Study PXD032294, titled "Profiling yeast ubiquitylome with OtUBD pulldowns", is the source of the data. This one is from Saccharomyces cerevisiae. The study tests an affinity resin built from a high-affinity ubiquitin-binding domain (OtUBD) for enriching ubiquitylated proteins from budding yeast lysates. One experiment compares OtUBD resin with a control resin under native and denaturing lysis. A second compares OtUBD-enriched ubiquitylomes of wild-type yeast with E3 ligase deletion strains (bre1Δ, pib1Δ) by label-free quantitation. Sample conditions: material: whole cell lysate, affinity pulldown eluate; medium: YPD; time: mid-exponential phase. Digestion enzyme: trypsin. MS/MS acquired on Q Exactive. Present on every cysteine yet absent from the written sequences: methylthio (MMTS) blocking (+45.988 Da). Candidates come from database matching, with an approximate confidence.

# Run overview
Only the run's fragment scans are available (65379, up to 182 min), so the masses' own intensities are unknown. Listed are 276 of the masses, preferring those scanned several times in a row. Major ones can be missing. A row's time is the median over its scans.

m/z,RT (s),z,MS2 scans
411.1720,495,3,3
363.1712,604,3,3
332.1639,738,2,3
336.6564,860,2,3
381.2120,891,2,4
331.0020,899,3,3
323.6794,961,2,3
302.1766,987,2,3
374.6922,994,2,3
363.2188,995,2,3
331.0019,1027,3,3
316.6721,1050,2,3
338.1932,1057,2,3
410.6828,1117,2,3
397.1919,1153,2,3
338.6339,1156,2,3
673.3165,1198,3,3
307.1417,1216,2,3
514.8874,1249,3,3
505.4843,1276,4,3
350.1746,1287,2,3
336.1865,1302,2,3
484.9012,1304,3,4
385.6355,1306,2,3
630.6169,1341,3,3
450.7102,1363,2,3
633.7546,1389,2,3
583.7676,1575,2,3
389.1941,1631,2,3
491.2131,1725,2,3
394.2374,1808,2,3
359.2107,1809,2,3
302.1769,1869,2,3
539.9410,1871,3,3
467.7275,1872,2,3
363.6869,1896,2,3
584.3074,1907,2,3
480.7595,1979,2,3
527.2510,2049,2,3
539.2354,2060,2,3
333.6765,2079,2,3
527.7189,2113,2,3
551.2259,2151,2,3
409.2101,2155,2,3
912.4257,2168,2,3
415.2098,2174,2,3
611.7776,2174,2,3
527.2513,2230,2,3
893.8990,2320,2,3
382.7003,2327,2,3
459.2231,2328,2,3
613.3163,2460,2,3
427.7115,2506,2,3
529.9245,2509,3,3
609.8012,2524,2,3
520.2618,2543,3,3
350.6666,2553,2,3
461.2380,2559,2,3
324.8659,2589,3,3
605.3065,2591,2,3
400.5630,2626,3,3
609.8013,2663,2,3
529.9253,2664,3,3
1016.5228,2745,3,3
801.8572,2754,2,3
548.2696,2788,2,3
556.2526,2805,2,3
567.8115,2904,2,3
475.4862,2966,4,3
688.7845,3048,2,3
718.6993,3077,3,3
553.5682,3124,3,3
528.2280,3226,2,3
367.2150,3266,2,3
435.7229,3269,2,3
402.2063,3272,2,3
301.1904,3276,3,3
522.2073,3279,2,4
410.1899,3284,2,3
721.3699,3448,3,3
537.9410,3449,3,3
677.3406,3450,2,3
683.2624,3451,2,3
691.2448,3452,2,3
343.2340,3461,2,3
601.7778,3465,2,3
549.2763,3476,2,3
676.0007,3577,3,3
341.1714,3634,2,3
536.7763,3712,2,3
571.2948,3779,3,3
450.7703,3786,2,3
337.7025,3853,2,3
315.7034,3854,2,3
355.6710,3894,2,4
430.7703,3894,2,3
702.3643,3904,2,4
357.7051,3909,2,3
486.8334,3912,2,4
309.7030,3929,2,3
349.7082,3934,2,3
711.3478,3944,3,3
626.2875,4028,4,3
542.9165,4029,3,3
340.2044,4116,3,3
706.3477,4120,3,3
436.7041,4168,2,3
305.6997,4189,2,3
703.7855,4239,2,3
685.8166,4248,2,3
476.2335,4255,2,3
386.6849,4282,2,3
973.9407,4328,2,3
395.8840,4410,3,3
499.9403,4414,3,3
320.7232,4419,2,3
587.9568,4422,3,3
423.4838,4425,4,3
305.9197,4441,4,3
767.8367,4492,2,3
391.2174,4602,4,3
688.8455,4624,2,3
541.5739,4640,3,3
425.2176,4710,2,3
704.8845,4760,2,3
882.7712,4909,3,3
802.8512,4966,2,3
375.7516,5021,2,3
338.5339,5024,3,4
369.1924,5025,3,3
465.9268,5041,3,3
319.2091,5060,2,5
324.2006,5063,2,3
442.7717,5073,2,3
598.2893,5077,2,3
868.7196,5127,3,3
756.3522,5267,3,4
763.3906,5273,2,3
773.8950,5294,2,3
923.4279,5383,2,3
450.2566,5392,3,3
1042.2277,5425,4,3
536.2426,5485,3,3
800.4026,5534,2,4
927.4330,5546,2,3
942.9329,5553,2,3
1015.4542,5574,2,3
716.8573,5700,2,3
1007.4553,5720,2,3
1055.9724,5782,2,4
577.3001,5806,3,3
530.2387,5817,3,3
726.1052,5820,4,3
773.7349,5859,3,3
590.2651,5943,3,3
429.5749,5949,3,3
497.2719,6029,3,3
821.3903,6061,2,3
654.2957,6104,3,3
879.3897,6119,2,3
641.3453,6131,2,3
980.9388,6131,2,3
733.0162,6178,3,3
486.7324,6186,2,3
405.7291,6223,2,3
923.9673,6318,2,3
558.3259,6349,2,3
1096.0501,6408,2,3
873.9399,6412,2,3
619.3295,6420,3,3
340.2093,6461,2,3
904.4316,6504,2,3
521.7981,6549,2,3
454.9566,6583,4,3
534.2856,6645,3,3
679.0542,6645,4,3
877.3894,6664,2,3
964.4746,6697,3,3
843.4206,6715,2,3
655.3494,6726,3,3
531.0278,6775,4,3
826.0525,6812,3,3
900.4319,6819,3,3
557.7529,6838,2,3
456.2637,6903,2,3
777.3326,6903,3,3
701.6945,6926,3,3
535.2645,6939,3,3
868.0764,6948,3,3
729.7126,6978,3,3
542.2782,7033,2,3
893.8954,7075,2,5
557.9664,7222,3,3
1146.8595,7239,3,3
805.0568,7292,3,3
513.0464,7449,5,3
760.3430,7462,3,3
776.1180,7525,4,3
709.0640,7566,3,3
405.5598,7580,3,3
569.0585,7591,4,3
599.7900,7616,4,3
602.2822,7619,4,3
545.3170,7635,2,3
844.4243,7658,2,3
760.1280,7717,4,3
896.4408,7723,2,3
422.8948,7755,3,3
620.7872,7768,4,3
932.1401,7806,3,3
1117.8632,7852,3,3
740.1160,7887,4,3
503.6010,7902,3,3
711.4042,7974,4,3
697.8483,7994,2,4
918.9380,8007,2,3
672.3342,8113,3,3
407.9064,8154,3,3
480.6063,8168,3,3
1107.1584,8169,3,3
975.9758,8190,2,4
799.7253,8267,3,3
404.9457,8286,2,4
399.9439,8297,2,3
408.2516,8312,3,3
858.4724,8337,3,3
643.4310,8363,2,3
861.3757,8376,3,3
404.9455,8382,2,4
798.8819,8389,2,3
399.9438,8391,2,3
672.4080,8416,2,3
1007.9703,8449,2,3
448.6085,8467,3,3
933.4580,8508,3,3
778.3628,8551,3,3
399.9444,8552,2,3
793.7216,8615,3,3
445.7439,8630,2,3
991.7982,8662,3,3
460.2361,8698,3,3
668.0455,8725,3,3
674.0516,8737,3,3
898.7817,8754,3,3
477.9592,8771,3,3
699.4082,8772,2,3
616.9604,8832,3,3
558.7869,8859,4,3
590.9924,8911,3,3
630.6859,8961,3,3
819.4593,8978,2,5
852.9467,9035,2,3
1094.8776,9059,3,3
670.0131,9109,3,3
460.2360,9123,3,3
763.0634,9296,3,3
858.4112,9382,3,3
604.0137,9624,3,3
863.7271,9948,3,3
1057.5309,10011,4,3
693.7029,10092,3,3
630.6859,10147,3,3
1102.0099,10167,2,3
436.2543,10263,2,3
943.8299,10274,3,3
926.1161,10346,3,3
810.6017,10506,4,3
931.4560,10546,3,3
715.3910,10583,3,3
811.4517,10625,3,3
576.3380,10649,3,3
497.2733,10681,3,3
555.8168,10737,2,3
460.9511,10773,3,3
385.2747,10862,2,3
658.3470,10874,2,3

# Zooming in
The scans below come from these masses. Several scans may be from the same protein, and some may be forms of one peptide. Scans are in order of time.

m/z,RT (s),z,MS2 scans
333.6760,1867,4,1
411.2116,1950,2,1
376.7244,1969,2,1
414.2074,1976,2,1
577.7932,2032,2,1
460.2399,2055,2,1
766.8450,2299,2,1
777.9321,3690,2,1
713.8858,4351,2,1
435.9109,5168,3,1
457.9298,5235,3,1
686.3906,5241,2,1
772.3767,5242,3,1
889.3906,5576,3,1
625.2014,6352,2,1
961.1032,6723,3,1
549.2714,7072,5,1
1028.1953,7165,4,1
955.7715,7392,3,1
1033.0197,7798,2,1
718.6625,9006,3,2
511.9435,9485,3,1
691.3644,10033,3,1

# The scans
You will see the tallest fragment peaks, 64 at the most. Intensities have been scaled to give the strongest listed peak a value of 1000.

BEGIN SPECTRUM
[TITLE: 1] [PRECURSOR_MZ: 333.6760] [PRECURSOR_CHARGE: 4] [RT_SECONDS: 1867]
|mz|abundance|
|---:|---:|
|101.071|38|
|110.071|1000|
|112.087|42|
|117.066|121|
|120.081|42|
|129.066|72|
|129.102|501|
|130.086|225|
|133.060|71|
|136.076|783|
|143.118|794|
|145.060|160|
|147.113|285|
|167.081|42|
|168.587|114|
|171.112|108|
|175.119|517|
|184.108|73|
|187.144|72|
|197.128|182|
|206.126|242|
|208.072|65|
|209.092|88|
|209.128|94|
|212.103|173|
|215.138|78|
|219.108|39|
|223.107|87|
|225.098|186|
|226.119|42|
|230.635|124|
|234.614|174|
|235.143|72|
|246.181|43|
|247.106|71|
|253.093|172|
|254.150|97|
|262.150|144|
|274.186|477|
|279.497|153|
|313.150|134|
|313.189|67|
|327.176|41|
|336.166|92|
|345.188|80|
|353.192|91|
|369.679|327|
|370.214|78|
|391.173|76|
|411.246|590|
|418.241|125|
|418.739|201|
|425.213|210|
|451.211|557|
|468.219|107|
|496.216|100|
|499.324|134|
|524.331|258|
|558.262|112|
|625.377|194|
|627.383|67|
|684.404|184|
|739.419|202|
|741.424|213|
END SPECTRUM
Fragment ions:
y1	175.119
y2	274.186
y3	411.246
y3++	206.126
y4	524.331
y5	625.377
y5++	313.189
y5+++	209.128
y6	739.419
y6++	370.214
y7++	418.739
y7+++	279.497
b4	496.216
b2-H2O	226.119
a4	468.219
internal-PNT	313.150
imm. H	110.071
imm. R-NH3	112.087
Candidate: DKDHPNTLHVR
Reliability: very high
Protein: ER-derived vesicles protein ERV46 (ERV46, P39727)

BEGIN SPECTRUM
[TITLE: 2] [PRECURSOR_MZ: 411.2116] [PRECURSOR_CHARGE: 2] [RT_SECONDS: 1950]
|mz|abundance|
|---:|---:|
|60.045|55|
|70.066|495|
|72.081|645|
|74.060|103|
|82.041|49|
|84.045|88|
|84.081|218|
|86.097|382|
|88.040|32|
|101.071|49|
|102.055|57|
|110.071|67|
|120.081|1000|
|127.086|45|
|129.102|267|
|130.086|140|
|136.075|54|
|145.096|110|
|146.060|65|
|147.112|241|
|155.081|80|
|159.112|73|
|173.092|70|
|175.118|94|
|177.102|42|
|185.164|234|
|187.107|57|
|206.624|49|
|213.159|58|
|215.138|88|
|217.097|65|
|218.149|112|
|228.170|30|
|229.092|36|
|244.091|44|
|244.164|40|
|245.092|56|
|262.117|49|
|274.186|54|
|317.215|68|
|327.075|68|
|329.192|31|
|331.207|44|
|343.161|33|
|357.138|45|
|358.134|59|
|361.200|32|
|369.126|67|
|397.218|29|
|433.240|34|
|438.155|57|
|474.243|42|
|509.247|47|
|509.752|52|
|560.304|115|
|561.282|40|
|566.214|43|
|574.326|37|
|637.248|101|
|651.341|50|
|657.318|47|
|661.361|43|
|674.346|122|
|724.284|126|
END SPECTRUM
Fragment ions:
y1	147.112
y2	218.149
y3	317.215
y5	560.304
y6	674.346
b2	262.117
y1-H2O	129.102
y1-NH3	130.086
y6-NH3	657.318
b2-NH3	245.092
internal-NEV	343.161
internal-NNE	358.134
imm. V	72.081
imm. E-H2O	84.045
imm. K-NH3	84.081
imm. E	102.055
imm. F	120.081
Candidate: FNNEVAK
Reliability: very high
Protein: Uncharacterized protein YKL063C (YKL063C, P35725)
Probable co-eluting peptide: VSAQCNR/2 at m/z 412.18, with y1 175.118, b2 187.107, y3 438.155, y4 566.214, y5 637.248, y6 724.284

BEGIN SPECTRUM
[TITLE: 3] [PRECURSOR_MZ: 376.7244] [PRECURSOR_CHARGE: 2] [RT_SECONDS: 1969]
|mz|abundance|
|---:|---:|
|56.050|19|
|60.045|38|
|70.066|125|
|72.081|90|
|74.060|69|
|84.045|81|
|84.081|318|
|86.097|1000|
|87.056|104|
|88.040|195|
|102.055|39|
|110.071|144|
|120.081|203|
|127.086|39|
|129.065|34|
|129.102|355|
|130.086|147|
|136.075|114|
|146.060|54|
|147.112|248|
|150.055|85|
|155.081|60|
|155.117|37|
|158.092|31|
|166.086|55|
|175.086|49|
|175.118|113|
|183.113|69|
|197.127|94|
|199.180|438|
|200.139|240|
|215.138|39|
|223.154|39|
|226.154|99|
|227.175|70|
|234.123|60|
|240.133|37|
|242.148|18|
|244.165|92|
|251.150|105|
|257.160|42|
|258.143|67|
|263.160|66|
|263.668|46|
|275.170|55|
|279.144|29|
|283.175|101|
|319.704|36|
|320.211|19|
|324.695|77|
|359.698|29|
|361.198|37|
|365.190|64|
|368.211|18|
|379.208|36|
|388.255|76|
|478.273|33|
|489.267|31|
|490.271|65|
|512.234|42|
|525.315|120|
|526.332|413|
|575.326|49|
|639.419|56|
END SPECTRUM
Fragment ions:
y1	147.112
y4	388.255
y5	525.315
y5++	263.160
y6++	319.704
b3	365.190
y1-H2O	129.102
y1-NH3	130.086
a1	87.056
a2	200.139
precursor-NH3++	368.211
internal-GAL	242.148
internal-LHGA	379.208
imm. K-NH3	84.081
imm. L/I	86.097
imm. H	110.071
Candidate: NLHGALK
Reliability: moderate
Not ruled out: LHNGIAK (very low)
More than one sequence is compatible with the scan.
Protein: Protein SCM3 (SCM3, Q12334), if the peptide is right

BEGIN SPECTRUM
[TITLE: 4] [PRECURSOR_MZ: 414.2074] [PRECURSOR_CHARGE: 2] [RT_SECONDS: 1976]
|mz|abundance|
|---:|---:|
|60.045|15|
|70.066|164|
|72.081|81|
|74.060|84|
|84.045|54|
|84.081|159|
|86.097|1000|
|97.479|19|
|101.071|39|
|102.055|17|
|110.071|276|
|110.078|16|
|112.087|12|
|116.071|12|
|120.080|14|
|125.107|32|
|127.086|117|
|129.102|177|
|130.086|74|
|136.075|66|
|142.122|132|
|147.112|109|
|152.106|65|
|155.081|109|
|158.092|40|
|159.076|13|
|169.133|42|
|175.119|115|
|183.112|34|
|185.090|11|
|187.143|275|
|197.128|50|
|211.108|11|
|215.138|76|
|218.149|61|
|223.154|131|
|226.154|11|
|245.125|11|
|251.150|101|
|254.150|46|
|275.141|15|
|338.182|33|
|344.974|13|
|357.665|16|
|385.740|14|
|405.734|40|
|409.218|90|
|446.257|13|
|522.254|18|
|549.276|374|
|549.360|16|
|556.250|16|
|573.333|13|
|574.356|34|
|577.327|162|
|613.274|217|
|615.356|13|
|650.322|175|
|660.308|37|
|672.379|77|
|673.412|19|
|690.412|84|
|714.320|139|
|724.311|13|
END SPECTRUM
Fragment ions: no ion series assigned
Candidate: not identified

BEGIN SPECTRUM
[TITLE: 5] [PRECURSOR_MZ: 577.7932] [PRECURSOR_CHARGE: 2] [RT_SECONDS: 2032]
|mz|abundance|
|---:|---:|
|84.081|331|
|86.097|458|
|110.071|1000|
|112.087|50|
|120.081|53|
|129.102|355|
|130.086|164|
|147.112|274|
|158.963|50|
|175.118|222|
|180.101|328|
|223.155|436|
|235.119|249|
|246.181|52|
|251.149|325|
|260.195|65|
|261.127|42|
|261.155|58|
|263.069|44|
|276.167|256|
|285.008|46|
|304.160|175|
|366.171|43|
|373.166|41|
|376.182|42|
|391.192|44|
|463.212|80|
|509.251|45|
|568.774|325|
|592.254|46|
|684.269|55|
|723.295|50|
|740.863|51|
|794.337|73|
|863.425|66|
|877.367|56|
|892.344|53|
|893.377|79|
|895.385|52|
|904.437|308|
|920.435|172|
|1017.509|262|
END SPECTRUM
Fragment ions:
y1	147.112
y2	260.195
y8	904.437
y9	1017.509
y9++	509.251
b2	251.149
b3	366.171
b6	723.295
b7	794.337
b8	895.385
y1-H2O	129.102
y1-NH3	130.086
b8-H2O	877.367
a2	223.155
precursor-H2O++	568.774
imm. K-NH3	84.081
imm. L/I	86.097
imm. H	110.071
Candidate: HLDNENATIK
Reliability: very high
Protein: Transcriptional regulatory protein UME1 (UME1, Q03010)

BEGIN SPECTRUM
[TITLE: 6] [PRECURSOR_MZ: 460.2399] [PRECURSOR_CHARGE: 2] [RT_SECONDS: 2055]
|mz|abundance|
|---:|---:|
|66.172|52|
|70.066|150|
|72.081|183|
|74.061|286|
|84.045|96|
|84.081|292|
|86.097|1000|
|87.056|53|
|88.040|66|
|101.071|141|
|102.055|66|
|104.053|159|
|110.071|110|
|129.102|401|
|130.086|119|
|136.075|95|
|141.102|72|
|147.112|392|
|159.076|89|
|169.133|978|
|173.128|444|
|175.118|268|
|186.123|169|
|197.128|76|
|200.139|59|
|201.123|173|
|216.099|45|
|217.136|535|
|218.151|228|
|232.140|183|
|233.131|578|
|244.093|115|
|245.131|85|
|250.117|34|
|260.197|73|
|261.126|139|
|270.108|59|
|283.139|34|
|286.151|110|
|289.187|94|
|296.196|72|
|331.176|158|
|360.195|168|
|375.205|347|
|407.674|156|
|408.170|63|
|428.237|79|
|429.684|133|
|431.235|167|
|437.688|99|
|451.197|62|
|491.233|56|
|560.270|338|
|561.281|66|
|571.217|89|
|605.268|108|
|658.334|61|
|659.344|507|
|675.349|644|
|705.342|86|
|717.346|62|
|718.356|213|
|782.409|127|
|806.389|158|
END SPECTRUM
Fragment ions:
y1	175.118
y4	431.235
y6	659.344
b2	261.126
b3	360.195
b5	560.270
b2-CH4SO	197.128
b3-CH4SO	296.196
a2	233.131
precursor-CH4SO++	428.237
imm. V	72.081
imm. E-H2O	84.045
imm. L/I	86.097
imm. N	87.056
imm. E	102.055
imm. M	104.053
Candidate: M(+15.99)IVEAANR
Reliability: high
Protein: Phosphoribosylaminoimidazole carboxylase (ADE2, P21264)

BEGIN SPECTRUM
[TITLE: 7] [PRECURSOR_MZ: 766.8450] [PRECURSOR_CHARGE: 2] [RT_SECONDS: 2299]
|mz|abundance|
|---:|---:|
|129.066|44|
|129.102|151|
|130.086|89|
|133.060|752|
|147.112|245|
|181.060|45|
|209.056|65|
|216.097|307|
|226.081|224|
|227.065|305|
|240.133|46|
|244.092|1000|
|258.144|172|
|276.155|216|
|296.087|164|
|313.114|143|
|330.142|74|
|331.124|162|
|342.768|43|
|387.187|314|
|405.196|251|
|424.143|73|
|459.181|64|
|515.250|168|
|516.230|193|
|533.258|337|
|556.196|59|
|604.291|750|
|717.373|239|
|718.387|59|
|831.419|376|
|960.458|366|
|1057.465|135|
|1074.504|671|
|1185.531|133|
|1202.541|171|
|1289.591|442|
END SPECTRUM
Fragment ions:
y1	147.112
y2	276.155
y3	405.196
y4	533.258
y5	604.291
y6	717.373
y7	831.419
y8	960.458
y9	1074.504
y11	1289.591
b2	244.092
b3	331.124
b4	459.181
y1-H2O	129.102
y1-NH3	130.086
y2-H2O	258.144
y3-H2O	387.187
y4-H2O	515.250
y4-NH3	516.230
y9-NH3	1057.465
y10-NH3	1185.531
b2-H2O	226.081
b2-NH3	227.065
b3-H2O	313.114
b5-NH3	556.196
a2	216.097
internal-SQN	330.142
Candidate: DQSQNENLAQEEK
Reliability: very high
Protein: ER-derived vesicles protein ERV46 (ERV46, P39727)

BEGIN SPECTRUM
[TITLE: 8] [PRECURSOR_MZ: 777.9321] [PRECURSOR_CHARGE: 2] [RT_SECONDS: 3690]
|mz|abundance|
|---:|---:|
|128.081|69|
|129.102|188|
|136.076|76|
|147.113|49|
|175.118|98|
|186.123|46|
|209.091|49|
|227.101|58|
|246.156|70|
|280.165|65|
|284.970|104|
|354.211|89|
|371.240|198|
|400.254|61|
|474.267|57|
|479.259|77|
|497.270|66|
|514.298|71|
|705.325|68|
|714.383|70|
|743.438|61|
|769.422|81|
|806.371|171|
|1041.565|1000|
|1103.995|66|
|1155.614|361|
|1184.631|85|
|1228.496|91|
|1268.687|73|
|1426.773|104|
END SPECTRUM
Fragment ions:
y1	175.118
y3	371.240
y7	743.438
y10	1041.565
y11	1155.614
y12	1268.687
y14	1426.773
b2	186.123
b4	400.254
b5	514.298
b12	1184.631
y3-NH3	354.211
b5-NH3	497.270
precursor-NH3++	769.422
Candidate: KGTINPSNSSVVPVR
Reliability: very high
Protein: Serine/threonine-protein kinase YPK1 (YPK1, P12688)

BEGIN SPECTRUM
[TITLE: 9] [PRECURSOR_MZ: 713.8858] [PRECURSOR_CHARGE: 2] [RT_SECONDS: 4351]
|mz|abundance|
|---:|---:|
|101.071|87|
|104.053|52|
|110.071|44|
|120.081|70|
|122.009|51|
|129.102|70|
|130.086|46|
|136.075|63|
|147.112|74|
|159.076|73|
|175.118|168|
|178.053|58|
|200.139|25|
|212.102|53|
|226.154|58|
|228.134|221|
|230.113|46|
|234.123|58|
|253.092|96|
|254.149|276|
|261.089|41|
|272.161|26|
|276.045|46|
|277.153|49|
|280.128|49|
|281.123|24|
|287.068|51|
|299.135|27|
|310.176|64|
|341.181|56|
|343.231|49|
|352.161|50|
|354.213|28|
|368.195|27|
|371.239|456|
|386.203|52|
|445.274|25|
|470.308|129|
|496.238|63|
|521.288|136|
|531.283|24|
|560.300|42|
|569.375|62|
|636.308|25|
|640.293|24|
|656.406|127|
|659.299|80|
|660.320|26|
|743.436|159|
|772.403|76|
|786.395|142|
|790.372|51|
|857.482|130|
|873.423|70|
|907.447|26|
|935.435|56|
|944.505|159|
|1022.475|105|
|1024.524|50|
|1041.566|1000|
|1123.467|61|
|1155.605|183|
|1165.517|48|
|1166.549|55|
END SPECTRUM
Compared with scan 8, this peptide measures about 128.09 Da lighter. Shared peaks include scan 8's y1, y3, y7, y10 and y11. Shifted by that mass: scan 8's b4 to 272.161 (b3 here), b5 to 386.203 (b4 here).
Fragment ions:
y1	175.118
y3	371.239
y4	470.308
y5	569.375
y6	656.406
y7	743.436
y8	857.482
y9	944.505
y10	1041.566
y10++	521.288
y11	1155.605
b2	159.076
b3	272.161
b4	386.203
y3-NH3	354.213
b3-H2O	254.149
b4-H2O	368.195
internal-IN-CO	200.139
internal-NP	212.102
internal-IN	228.134
internal-NPS-H2O	281.123
internal-NPS	299.135
Candidate: GTINPSNSSVVPVR
Reliability: very high
Protein: Serine/threonine-protein kinase YPK1 (YPK1, P12688)

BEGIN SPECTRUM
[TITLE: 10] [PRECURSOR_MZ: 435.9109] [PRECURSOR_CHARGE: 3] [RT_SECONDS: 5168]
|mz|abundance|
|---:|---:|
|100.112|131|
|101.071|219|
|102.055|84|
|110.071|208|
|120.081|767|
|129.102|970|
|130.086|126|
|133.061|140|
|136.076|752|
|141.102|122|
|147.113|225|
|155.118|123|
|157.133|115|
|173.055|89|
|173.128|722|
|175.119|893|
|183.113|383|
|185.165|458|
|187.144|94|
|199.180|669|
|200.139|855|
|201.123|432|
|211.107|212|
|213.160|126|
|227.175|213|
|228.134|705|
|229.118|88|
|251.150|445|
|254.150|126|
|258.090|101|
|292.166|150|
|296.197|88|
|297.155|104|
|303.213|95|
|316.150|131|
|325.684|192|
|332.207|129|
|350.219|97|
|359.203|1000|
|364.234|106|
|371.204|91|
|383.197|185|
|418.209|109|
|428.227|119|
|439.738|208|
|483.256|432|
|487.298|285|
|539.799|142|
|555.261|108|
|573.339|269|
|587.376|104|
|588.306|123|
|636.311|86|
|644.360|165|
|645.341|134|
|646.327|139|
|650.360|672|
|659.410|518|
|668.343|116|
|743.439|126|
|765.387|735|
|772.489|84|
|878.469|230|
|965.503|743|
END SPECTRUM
Fragment ions:
y1	175.119
y3	359.203
y4	487.298
y5	650.360
y5++	325.684
y6	765.387
y6++	383.197
y7	878.469
y7++	439.738
y8	965.503
y8++	483.256
y9++	539.799
b2	228.134
y10-NH3++	588.306
b2-NH3	211.107
a2	200.139
internal-IS-CO	173.128
internal-IS-H2O	183.113
internal-IS	201.123
internal-ID	229.118
internal-YK	292.166
internal-SID	316.150
imm. Y	136.076
Candidate: INISIDYKPSR
Reliability: very high
Protein: Serine/threonine-protein kinase YPK1 (YPK1, P12688)

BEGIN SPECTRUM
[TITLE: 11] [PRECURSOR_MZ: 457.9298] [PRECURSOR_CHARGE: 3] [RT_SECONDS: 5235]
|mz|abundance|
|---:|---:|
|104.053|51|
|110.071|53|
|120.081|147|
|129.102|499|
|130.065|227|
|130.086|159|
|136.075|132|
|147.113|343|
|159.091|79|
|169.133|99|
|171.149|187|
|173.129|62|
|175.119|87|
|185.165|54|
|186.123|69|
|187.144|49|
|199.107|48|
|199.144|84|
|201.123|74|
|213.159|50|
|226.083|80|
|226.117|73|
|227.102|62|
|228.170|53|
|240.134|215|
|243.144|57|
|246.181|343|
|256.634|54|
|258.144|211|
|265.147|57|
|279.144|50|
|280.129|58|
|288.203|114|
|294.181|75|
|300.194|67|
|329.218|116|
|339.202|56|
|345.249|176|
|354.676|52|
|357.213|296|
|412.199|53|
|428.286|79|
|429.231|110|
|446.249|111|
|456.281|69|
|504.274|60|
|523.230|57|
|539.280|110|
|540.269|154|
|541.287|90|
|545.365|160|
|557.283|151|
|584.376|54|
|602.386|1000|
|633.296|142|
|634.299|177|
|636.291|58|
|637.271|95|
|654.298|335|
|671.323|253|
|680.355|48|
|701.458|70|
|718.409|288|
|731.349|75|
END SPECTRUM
Fragment ions:
y1	147.113
y2	246.181
y3	345.249
y3++	173.129
y5	545.365
y6	602.386
y7	701.458
b2	243.144
b4	557.283
b4++	279.144
b5	671.323
y1-H2O	129.102
y1-NH3	130.086
y2-H2O	228.170
y6-H2O	584.376
b2-NH3	226.117
b3-NH3	412.199
b5-NH3	654.298
internal-VV-CO	171.149
internal-LV-CO	185.165
internal-VV	199.144
internal-SL	201.123
internal-LV	213.159
internal-GSL-H2O	240.134
internal-GSL	258.144
internal-SLV	300.194
internal-VGSL	357.213
imm. W	159.091
Candidate: KNWQNVGSLVVK
Reliability: very high
Protein: Large ribosomal subunit protein uL1A (RPL1A, P0CX43)

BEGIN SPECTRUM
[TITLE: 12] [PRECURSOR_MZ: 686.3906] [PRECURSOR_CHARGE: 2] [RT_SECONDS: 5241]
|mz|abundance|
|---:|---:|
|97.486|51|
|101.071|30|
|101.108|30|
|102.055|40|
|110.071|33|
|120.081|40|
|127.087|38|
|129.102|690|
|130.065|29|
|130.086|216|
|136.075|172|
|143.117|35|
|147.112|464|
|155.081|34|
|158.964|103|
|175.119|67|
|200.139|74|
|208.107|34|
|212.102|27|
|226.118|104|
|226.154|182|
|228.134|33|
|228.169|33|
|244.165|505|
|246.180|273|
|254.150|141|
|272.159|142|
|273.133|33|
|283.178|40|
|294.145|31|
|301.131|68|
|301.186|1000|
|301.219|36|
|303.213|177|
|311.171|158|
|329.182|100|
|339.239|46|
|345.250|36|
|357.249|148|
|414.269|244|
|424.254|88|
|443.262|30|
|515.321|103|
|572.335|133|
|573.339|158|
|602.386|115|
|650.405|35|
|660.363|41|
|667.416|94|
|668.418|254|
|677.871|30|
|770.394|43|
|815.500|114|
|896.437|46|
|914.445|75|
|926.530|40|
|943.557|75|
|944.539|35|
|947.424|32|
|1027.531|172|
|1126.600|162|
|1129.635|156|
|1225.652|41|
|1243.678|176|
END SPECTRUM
Same neutral mass as scan 11, at another charge and at about the same time. The peaks in common include scan 11's y1, y2, y3 and y6.
Fragment ions:
y1	147.112
y2	246.180
y3	345.250
y6	602.386
y8	815.500
y9	943.557
y10	1129.635
y11	1243.678
b6	770.394
b8	914.445
b9	1027.531
b10	1126.600
y1-H2O	129.102
y1-NH3	130.086
y2-H2O	228.169
y9-NH3	926.530
b2-NH3	226.118
b8-H2O	896.437
a1	101.108
precursor-NH3++	677.871
imm. Q	101.071
Candidate: KNWQNVGSLVVK
Reliability: very high
Protein: Large ribosomal subunit protein uL1A (RPL1A, P0CX43)

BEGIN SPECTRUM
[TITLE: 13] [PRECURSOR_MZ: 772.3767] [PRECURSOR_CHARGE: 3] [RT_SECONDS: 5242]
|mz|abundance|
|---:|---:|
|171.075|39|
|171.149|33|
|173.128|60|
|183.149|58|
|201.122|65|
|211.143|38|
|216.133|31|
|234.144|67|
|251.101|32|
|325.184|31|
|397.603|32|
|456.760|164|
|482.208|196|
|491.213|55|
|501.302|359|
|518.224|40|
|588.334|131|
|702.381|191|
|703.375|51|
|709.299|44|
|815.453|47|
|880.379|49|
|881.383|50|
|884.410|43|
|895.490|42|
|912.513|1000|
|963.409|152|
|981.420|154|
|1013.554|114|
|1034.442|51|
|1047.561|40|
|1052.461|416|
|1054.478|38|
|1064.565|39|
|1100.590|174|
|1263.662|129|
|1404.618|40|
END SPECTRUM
Fragment ions:
y2	234.144
y5	501.302
y6	588.334
y7	702.381
y8	815.453
y9	912.513
y9++	456.760
y10	1013.554
y11	1100.590
y12	1263.662
b2	216.133
b9	880.379
b10	981.420
b10++	491.213
b11	1052.461
y9-NH3	895.490
b10-H2O	963.409
b10-H2O++	482.208
b11-H2O	1034.442
b11-NH3++	518.224
internal-LS-CO	173.128
internal-PL-CO	183.149
internal-LS	201.122
internal-PL	211.143
internal-YS	251.101
internal-PLN	325.184
b9 isotope	881.383
Candidate: KSSFGSDGNTAYSTPLNSPGLSK
Reliability: very high
Protein: Serine/threonine-protein phosphatase PP-Z1 (PPZ1, P26570)

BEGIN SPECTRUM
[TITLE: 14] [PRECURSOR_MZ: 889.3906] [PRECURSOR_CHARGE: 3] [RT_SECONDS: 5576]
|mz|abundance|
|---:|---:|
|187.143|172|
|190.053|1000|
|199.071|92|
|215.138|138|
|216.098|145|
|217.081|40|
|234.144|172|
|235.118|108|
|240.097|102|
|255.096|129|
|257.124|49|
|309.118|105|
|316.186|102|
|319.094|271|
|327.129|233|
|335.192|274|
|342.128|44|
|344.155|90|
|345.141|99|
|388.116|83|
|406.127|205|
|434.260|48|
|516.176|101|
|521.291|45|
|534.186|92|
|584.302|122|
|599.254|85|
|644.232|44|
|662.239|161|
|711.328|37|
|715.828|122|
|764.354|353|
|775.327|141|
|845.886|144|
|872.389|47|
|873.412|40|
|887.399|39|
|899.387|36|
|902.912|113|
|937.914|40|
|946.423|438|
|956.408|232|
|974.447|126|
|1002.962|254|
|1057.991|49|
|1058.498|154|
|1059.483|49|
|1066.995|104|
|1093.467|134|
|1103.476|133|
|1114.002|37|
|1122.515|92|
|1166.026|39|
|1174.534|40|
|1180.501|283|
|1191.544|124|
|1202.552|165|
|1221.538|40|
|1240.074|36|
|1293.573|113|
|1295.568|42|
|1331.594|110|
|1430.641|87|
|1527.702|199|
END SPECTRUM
Fragment ions:
y2	234.144
y3	335.192
y4	434.260
y5	521.291
y9	899.387
y10	956.408
y11	1093.467
y12	1180.501
y14	1430.641
y14++	715.828
y15	1527.702
y15++	764.354
y16++	845.886
y17++	902.912
y18++	946.423
y19++	1002.962
y20++	1066.995
y22++	1174.534
b1	190.053
b2	319.094
b3	406.127
b4	534.186
b5	662.239
b6	775.327
y18-NH3++	937.914
y20-H2O++	1057.991
y21-NH3++	1122.515
y22-NH3++	1166.026
b2-CH4SO	255.096
b3-CH4SO	342.128
b3-H2O	388.116
b4-H2O	516.176
b5-H2O	644.232
b6-CH4SO	711.328
internal-ES-H2O	199.071
internal-SQ	216.098
internal-ES	217.081
internal-PH	235.118
internal-QQ	257.124
internal-ESQ-H2O	327.129
internal-SQQ	344.155
internal-ESQ	345.141
Candidate: (+42.01)-M(+15.99)ESQQLSNYPHISHGSACASVTSK
Reliability: very high
Protein: Transposon Ty1-PR2 Gag-Pol polyprotein (TY1B-PR2, P0C2J0) (or a close relative)

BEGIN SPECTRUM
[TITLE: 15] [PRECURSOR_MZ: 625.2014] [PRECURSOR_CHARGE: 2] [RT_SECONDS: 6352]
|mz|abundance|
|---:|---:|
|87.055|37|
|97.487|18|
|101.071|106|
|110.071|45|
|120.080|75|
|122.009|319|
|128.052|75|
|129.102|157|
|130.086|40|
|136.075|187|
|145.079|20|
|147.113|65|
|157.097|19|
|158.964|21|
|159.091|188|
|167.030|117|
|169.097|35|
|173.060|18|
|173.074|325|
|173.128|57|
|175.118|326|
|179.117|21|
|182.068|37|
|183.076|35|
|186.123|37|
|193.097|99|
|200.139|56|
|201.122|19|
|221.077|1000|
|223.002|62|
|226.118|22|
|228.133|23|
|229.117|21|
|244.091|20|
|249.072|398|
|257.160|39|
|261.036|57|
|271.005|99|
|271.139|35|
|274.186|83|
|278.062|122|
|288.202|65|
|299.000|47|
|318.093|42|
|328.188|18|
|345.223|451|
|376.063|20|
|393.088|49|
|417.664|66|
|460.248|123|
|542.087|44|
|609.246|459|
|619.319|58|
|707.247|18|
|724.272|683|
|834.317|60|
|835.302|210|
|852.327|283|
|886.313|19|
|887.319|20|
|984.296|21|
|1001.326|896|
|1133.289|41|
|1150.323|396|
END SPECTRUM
Fragment ions:
y1	175.118
y2	274.186
y3	345.223
y4	460.248
y5	609.246
y6	724.272
y7	852.327
y8	1001.326
y9	1150.323
b2	249.072
y2-NH3	257.160
y6-NH3	707.247
y7-H2O	834.317
y7-NH3	835.302
y7-H2O++	417.664
y8-NH3	984.296
y9-NH3	1133.289
a2	221.077
internal-QD	244.091
internal-CC-CO	271.005
internal-CQ	278.062
internal-CC	299.000
internal-CQD	393.088
internal-CCQD	542.087
imm. Q	101.071
Candidate: VCCQDCDAVR
Reliability: very high
Protein: ER-derived vesicles protein ERV46 (ERV46, P39727)

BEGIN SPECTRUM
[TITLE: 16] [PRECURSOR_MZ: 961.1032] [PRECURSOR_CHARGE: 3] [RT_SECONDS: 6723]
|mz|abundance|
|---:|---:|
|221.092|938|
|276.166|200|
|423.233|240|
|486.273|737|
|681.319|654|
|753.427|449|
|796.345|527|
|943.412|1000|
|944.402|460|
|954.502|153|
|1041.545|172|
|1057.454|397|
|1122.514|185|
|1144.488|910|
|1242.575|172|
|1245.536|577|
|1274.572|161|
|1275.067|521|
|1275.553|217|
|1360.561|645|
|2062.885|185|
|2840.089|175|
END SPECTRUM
Fragment ions:
y2	276.166
y3	423.233
y5	681.319
y6	796.345
y7	943.412
y8	1057.454
y9	1144.488
y10	1245.536
y11	1360.561
y22++	1274.572
b2	221.092
y22-CH4SO++	1242.575
internal-PPYK	486.273
Candidate: GYIPPYKPAVSNSM(+15.99)DTSNFDEEFTR
Reliability: very high
Protein: Serine/threonine-protein kinase YPK1 (YPK1, P12688)

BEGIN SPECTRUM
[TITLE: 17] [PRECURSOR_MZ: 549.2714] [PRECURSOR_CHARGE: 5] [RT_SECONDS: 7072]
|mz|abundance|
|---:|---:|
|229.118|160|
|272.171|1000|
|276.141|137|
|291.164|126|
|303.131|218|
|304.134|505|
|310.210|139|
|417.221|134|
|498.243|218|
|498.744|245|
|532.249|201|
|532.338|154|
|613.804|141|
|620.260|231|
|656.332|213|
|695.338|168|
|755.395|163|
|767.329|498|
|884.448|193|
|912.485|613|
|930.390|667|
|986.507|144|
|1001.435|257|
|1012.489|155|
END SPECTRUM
Fragment ions:
y3	291.164
y6	656.332
y7	755.395
y8	884.448
y9	1012.489
y11++	613.804
y9-NH3++	498.243
y9-NH3++ isotope	498.744
Candidate: NKSDELHLDTSYLDVQEVHIDGSK
Reliability: high
Protein: Leucine aminopeptidase 2 (LAP2, Q10740)

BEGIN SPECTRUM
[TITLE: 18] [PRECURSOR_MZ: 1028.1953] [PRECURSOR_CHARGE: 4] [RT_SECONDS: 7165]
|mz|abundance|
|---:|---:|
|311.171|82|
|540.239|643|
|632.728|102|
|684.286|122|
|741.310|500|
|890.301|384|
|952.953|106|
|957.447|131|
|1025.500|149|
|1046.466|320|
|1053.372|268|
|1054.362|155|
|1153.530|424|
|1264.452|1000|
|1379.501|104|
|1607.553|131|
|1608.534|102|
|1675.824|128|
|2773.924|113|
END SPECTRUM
Fragment ions:
y6	684.286
y7	741.310
y8	890.301
y9	1053.372
y11	1264.452
y11++	632.728
y12	1379.501
y14	1607.553
b10	1025.500
b16	1675.824
b19++	952.953
b24++	1153.530
internal-PVN	311.171
internal-PVNND	540.239
Candidate: LNSEGRPVGDATELHVGGN(+0.98)GDGTAPVNNDPNYCGPCYGAK picked at isotope +1
Reliability: high
Protein: ER-derived vesicles protein ERV46 (ERV46, P39727)

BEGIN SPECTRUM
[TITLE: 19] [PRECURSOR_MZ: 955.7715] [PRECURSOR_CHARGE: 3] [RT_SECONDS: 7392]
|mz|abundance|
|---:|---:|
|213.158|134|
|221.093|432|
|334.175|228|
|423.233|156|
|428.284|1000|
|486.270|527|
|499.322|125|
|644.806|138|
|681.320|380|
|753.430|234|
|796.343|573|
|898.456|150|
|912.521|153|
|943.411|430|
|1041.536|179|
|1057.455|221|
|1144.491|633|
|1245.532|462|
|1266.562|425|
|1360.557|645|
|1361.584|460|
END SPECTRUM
Relative to scan 16, the neutral mass is about 16.00 Da lighter. Recurring here: scan 16's y3, y5, y6, y7, y8, y9, y10 and y11. Shifted by that mass, divided by the ion's charge: that scan's y22++ to 1266.562.
Fragment ions:
y3	423.233
y5	681.320
y6	796.343
y7	943.411
y8	1057.455
y9	1144.491
y10	1245.532
y11	1360.557
y22++	1266.562
b2	221.093
b3	334.175
internal-PPYK	486.270
Candidate: GYIPPYKPAVSNSMDTSNFDEEFTR
Reliability: high
Protein: Serine/threonine-protein kinase YPK1 (YPK1, P12688)

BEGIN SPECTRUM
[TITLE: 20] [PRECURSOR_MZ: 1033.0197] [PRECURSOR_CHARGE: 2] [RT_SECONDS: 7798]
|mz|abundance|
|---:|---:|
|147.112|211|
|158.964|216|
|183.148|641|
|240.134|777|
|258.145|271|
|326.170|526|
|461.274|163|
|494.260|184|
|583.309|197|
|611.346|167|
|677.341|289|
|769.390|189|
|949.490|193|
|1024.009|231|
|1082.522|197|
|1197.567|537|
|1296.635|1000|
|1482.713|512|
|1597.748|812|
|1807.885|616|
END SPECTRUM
Fragment ions:
y1	147.112
y4	461.274
y6	677.341
y9	1082.522
y10	1197.567
y11	1296.635
y13	1482.713
y14	1597.748
y16	1807.885
b2	258.145
b5	583.309
b7	769.390
b2-H2O	240.134
precursor-H2O++	1024.009
internal-PID	326.170
Candidate: EKPIDSVVDEYLSESVQK
Reliability: very high
Protein: Serine/threonine-protein kinase YPK1 (YPK1, P12688)

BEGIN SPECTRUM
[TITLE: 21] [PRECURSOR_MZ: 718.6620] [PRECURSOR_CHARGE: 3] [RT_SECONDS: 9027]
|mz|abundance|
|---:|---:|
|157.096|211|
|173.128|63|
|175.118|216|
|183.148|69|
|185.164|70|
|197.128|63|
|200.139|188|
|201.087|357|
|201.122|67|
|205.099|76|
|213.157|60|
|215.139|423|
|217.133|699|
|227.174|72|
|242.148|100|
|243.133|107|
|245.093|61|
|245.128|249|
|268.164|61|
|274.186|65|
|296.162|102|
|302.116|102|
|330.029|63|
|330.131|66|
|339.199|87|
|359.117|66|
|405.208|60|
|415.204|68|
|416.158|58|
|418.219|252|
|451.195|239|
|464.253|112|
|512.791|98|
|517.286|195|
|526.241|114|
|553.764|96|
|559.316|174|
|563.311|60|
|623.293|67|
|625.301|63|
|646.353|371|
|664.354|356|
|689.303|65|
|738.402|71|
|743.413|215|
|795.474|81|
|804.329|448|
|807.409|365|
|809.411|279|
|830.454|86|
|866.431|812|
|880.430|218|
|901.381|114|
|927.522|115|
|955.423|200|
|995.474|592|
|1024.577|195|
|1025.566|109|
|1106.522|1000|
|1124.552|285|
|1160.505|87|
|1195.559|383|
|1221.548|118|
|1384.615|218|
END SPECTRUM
Fragment ions:
y1	175.118
y3	418.219
y4	517.286
y5	664.354
y7	880.430
y9	1106.522
y9++	553.764
y10	1221.548
y11	1384.615
y16++	955.423
b2	245.128
a2	217.133
internal-HYD	416.158
internal-PFSGH	526.241
internal-PPFSGH	623.293
internal-PFSGHY	689.303
Candidate: FPPFSGHYDPETDFVWGR
Reliability: very high
Protein: Carboxypeptidase S (CPS1, P27614)

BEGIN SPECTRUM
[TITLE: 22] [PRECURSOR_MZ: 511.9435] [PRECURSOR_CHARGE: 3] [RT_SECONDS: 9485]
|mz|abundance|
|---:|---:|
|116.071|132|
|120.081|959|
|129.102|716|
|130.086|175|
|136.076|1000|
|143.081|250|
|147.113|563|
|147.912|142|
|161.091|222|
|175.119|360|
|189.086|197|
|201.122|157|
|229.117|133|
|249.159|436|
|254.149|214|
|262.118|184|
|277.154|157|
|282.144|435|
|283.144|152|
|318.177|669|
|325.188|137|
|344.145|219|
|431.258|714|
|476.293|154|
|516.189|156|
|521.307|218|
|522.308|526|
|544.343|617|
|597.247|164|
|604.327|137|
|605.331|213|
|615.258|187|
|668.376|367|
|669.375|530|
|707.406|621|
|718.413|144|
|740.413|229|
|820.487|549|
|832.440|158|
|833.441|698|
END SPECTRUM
Fragment ions:
y1	147.113
y3	318.177
y4	431.258
y5	544.343
y6	707.406
y7	820.487
b6	615.258
y1-NH3	130.086
b6-H2O	597.247
a2	129.102
internal-DL-CO	201.122
internal-DL	229.117
internal-IY-CO	249.159
internal-IY	277.154
internal-DDL	344.145
imm. Y	136.076
Candidate: VGDDDLVIYLLGNK
Reliability: very high
Protein: GTP-binding protein YPT52 (YPT52, P36018)

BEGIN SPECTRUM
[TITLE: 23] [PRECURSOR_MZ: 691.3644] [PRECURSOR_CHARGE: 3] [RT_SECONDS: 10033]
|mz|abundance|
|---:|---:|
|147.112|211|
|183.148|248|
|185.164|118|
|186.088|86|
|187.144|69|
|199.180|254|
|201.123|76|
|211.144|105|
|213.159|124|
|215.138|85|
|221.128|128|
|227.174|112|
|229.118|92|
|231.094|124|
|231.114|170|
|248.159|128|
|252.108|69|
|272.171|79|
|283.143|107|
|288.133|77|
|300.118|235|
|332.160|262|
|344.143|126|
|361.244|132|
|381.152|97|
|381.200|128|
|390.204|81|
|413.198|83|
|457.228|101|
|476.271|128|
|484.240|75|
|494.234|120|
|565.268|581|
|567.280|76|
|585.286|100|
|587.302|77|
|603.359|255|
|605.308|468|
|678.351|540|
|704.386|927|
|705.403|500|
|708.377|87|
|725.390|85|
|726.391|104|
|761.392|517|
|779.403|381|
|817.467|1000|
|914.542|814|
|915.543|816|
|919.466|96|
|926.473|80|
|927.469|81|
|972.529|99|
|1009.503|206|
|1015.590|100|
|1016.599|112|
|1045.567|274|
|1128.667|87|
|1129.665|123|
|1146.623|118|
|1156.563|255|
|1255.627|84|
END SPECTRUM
Fragment ions:
y1	147.112
y2	248.159
y3	361.244
y4	476.271
y5	605.308
y6	704.386
y7	817.467
y9	1045.567
y10	1146.623
b2	252.108
b3	381.152
b4	494.234
b5	565.268
b5++	283.143
b6	678.351
b7	779.403
b7++	390.204
b8	926.473
b10	1156.563
b11	1255.627
y5-H2O	587.302
b7-H2O	761.392
b7-H2O++	381.200
b9-H2O	1009.503
b13-H2O++	725.390
internal-VI-CO	185.164
internal-LT-CO	187.144
internal-EV-CO	201.123
internal-VI	213.159
internal-LT	215.138
internal-EV	229.118
internal-VED	344.143
internal-IVED	457.228
b8 isotope	927.469
Candidate: HNELALTFTEVIVEDLTK
Reliability: high
Protein: Importin beta-like protein KAP122 (KAP122, P32767)

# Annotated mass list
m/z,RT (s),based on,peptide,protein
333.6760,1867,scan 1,DKDHPNTLHVR,ERV46
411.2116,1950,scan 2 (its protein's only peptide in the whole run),FNNEVAK,YKL063C (rests on one peptide)
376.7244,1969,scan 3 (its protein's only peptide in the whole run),NLHGALK (uncertain),"SCM3, if the peptide is right (rests on one peptide)"
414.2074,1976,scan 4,not assigned,-
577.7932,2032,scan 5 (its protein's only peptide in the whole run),HLDNENATIK,UME1 (rests on one peptide)
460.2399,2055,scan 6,M(+15.99)IVEAANR,ADE2
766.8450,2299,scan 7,DQSQNENLAQEEK,ERV46
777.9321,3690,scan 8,KGTINPSNSSVVPVR,YPK1
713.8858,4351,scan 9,GTINPSNSSVVPVR,YPK1
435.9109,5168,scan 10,INISIDYKPSR,YPK1
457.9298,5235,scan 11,KNWQNVGSLVVK,RPL1A
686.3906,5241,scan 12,KNWQNVGSLVVK,RPL1A
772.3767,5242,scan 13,KSSFGSDGNTAYSTPLNSPGLSK,PPZ1
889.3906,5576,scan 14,(+42.01)-M(+15.99)ESQQLSNYPHISHGSACASVTSK,TY1B-PR2 (or a close relative)
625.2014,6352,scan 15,VCCQDCDAVR,ERV46
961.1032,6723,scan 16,GYIPPYKPAVSNSM(+15.99)DTSNFDEEFTR,YPK1
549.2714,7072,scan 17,NKSDELHLDTSYLDVQEVHIDGSK,LAP2
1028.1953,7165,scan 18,LNSEGRPVGDATELHVGGN(+0.98)GDGTAPVNNDPNYCGPCYGAK picked at isotope +1,ERV46
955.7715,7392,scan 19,GYIPPYKPAVSNSMDTSNFDEEFTR,YPK1
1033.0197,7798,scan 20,EKPIDSVVDEYLSESVQK,YPK1
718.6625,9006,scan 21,FPPFSGHYDPETDFVWGR,CPS1
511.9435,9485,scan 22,VGDDDLVIYLLGNK,YPT52
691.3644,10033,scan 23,HNELALTFTEVIVEDLTK,KAP122

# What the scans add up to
- Scans 1, 7, 15 and 18: 4 peptides of ER-derived vesicles protein ERV46 (ERV46, P39727). These scans cover residues 108-170 and 340-350 of its 415 residues.
- Scans 8, 9, 10, 16, 19 and 20: 5 peptides of Serine/threonine-protein kinase YPK1 (YPK1, P12688). These scans cover residues 55-69, 328-338 and 614-656 of its 680 residues.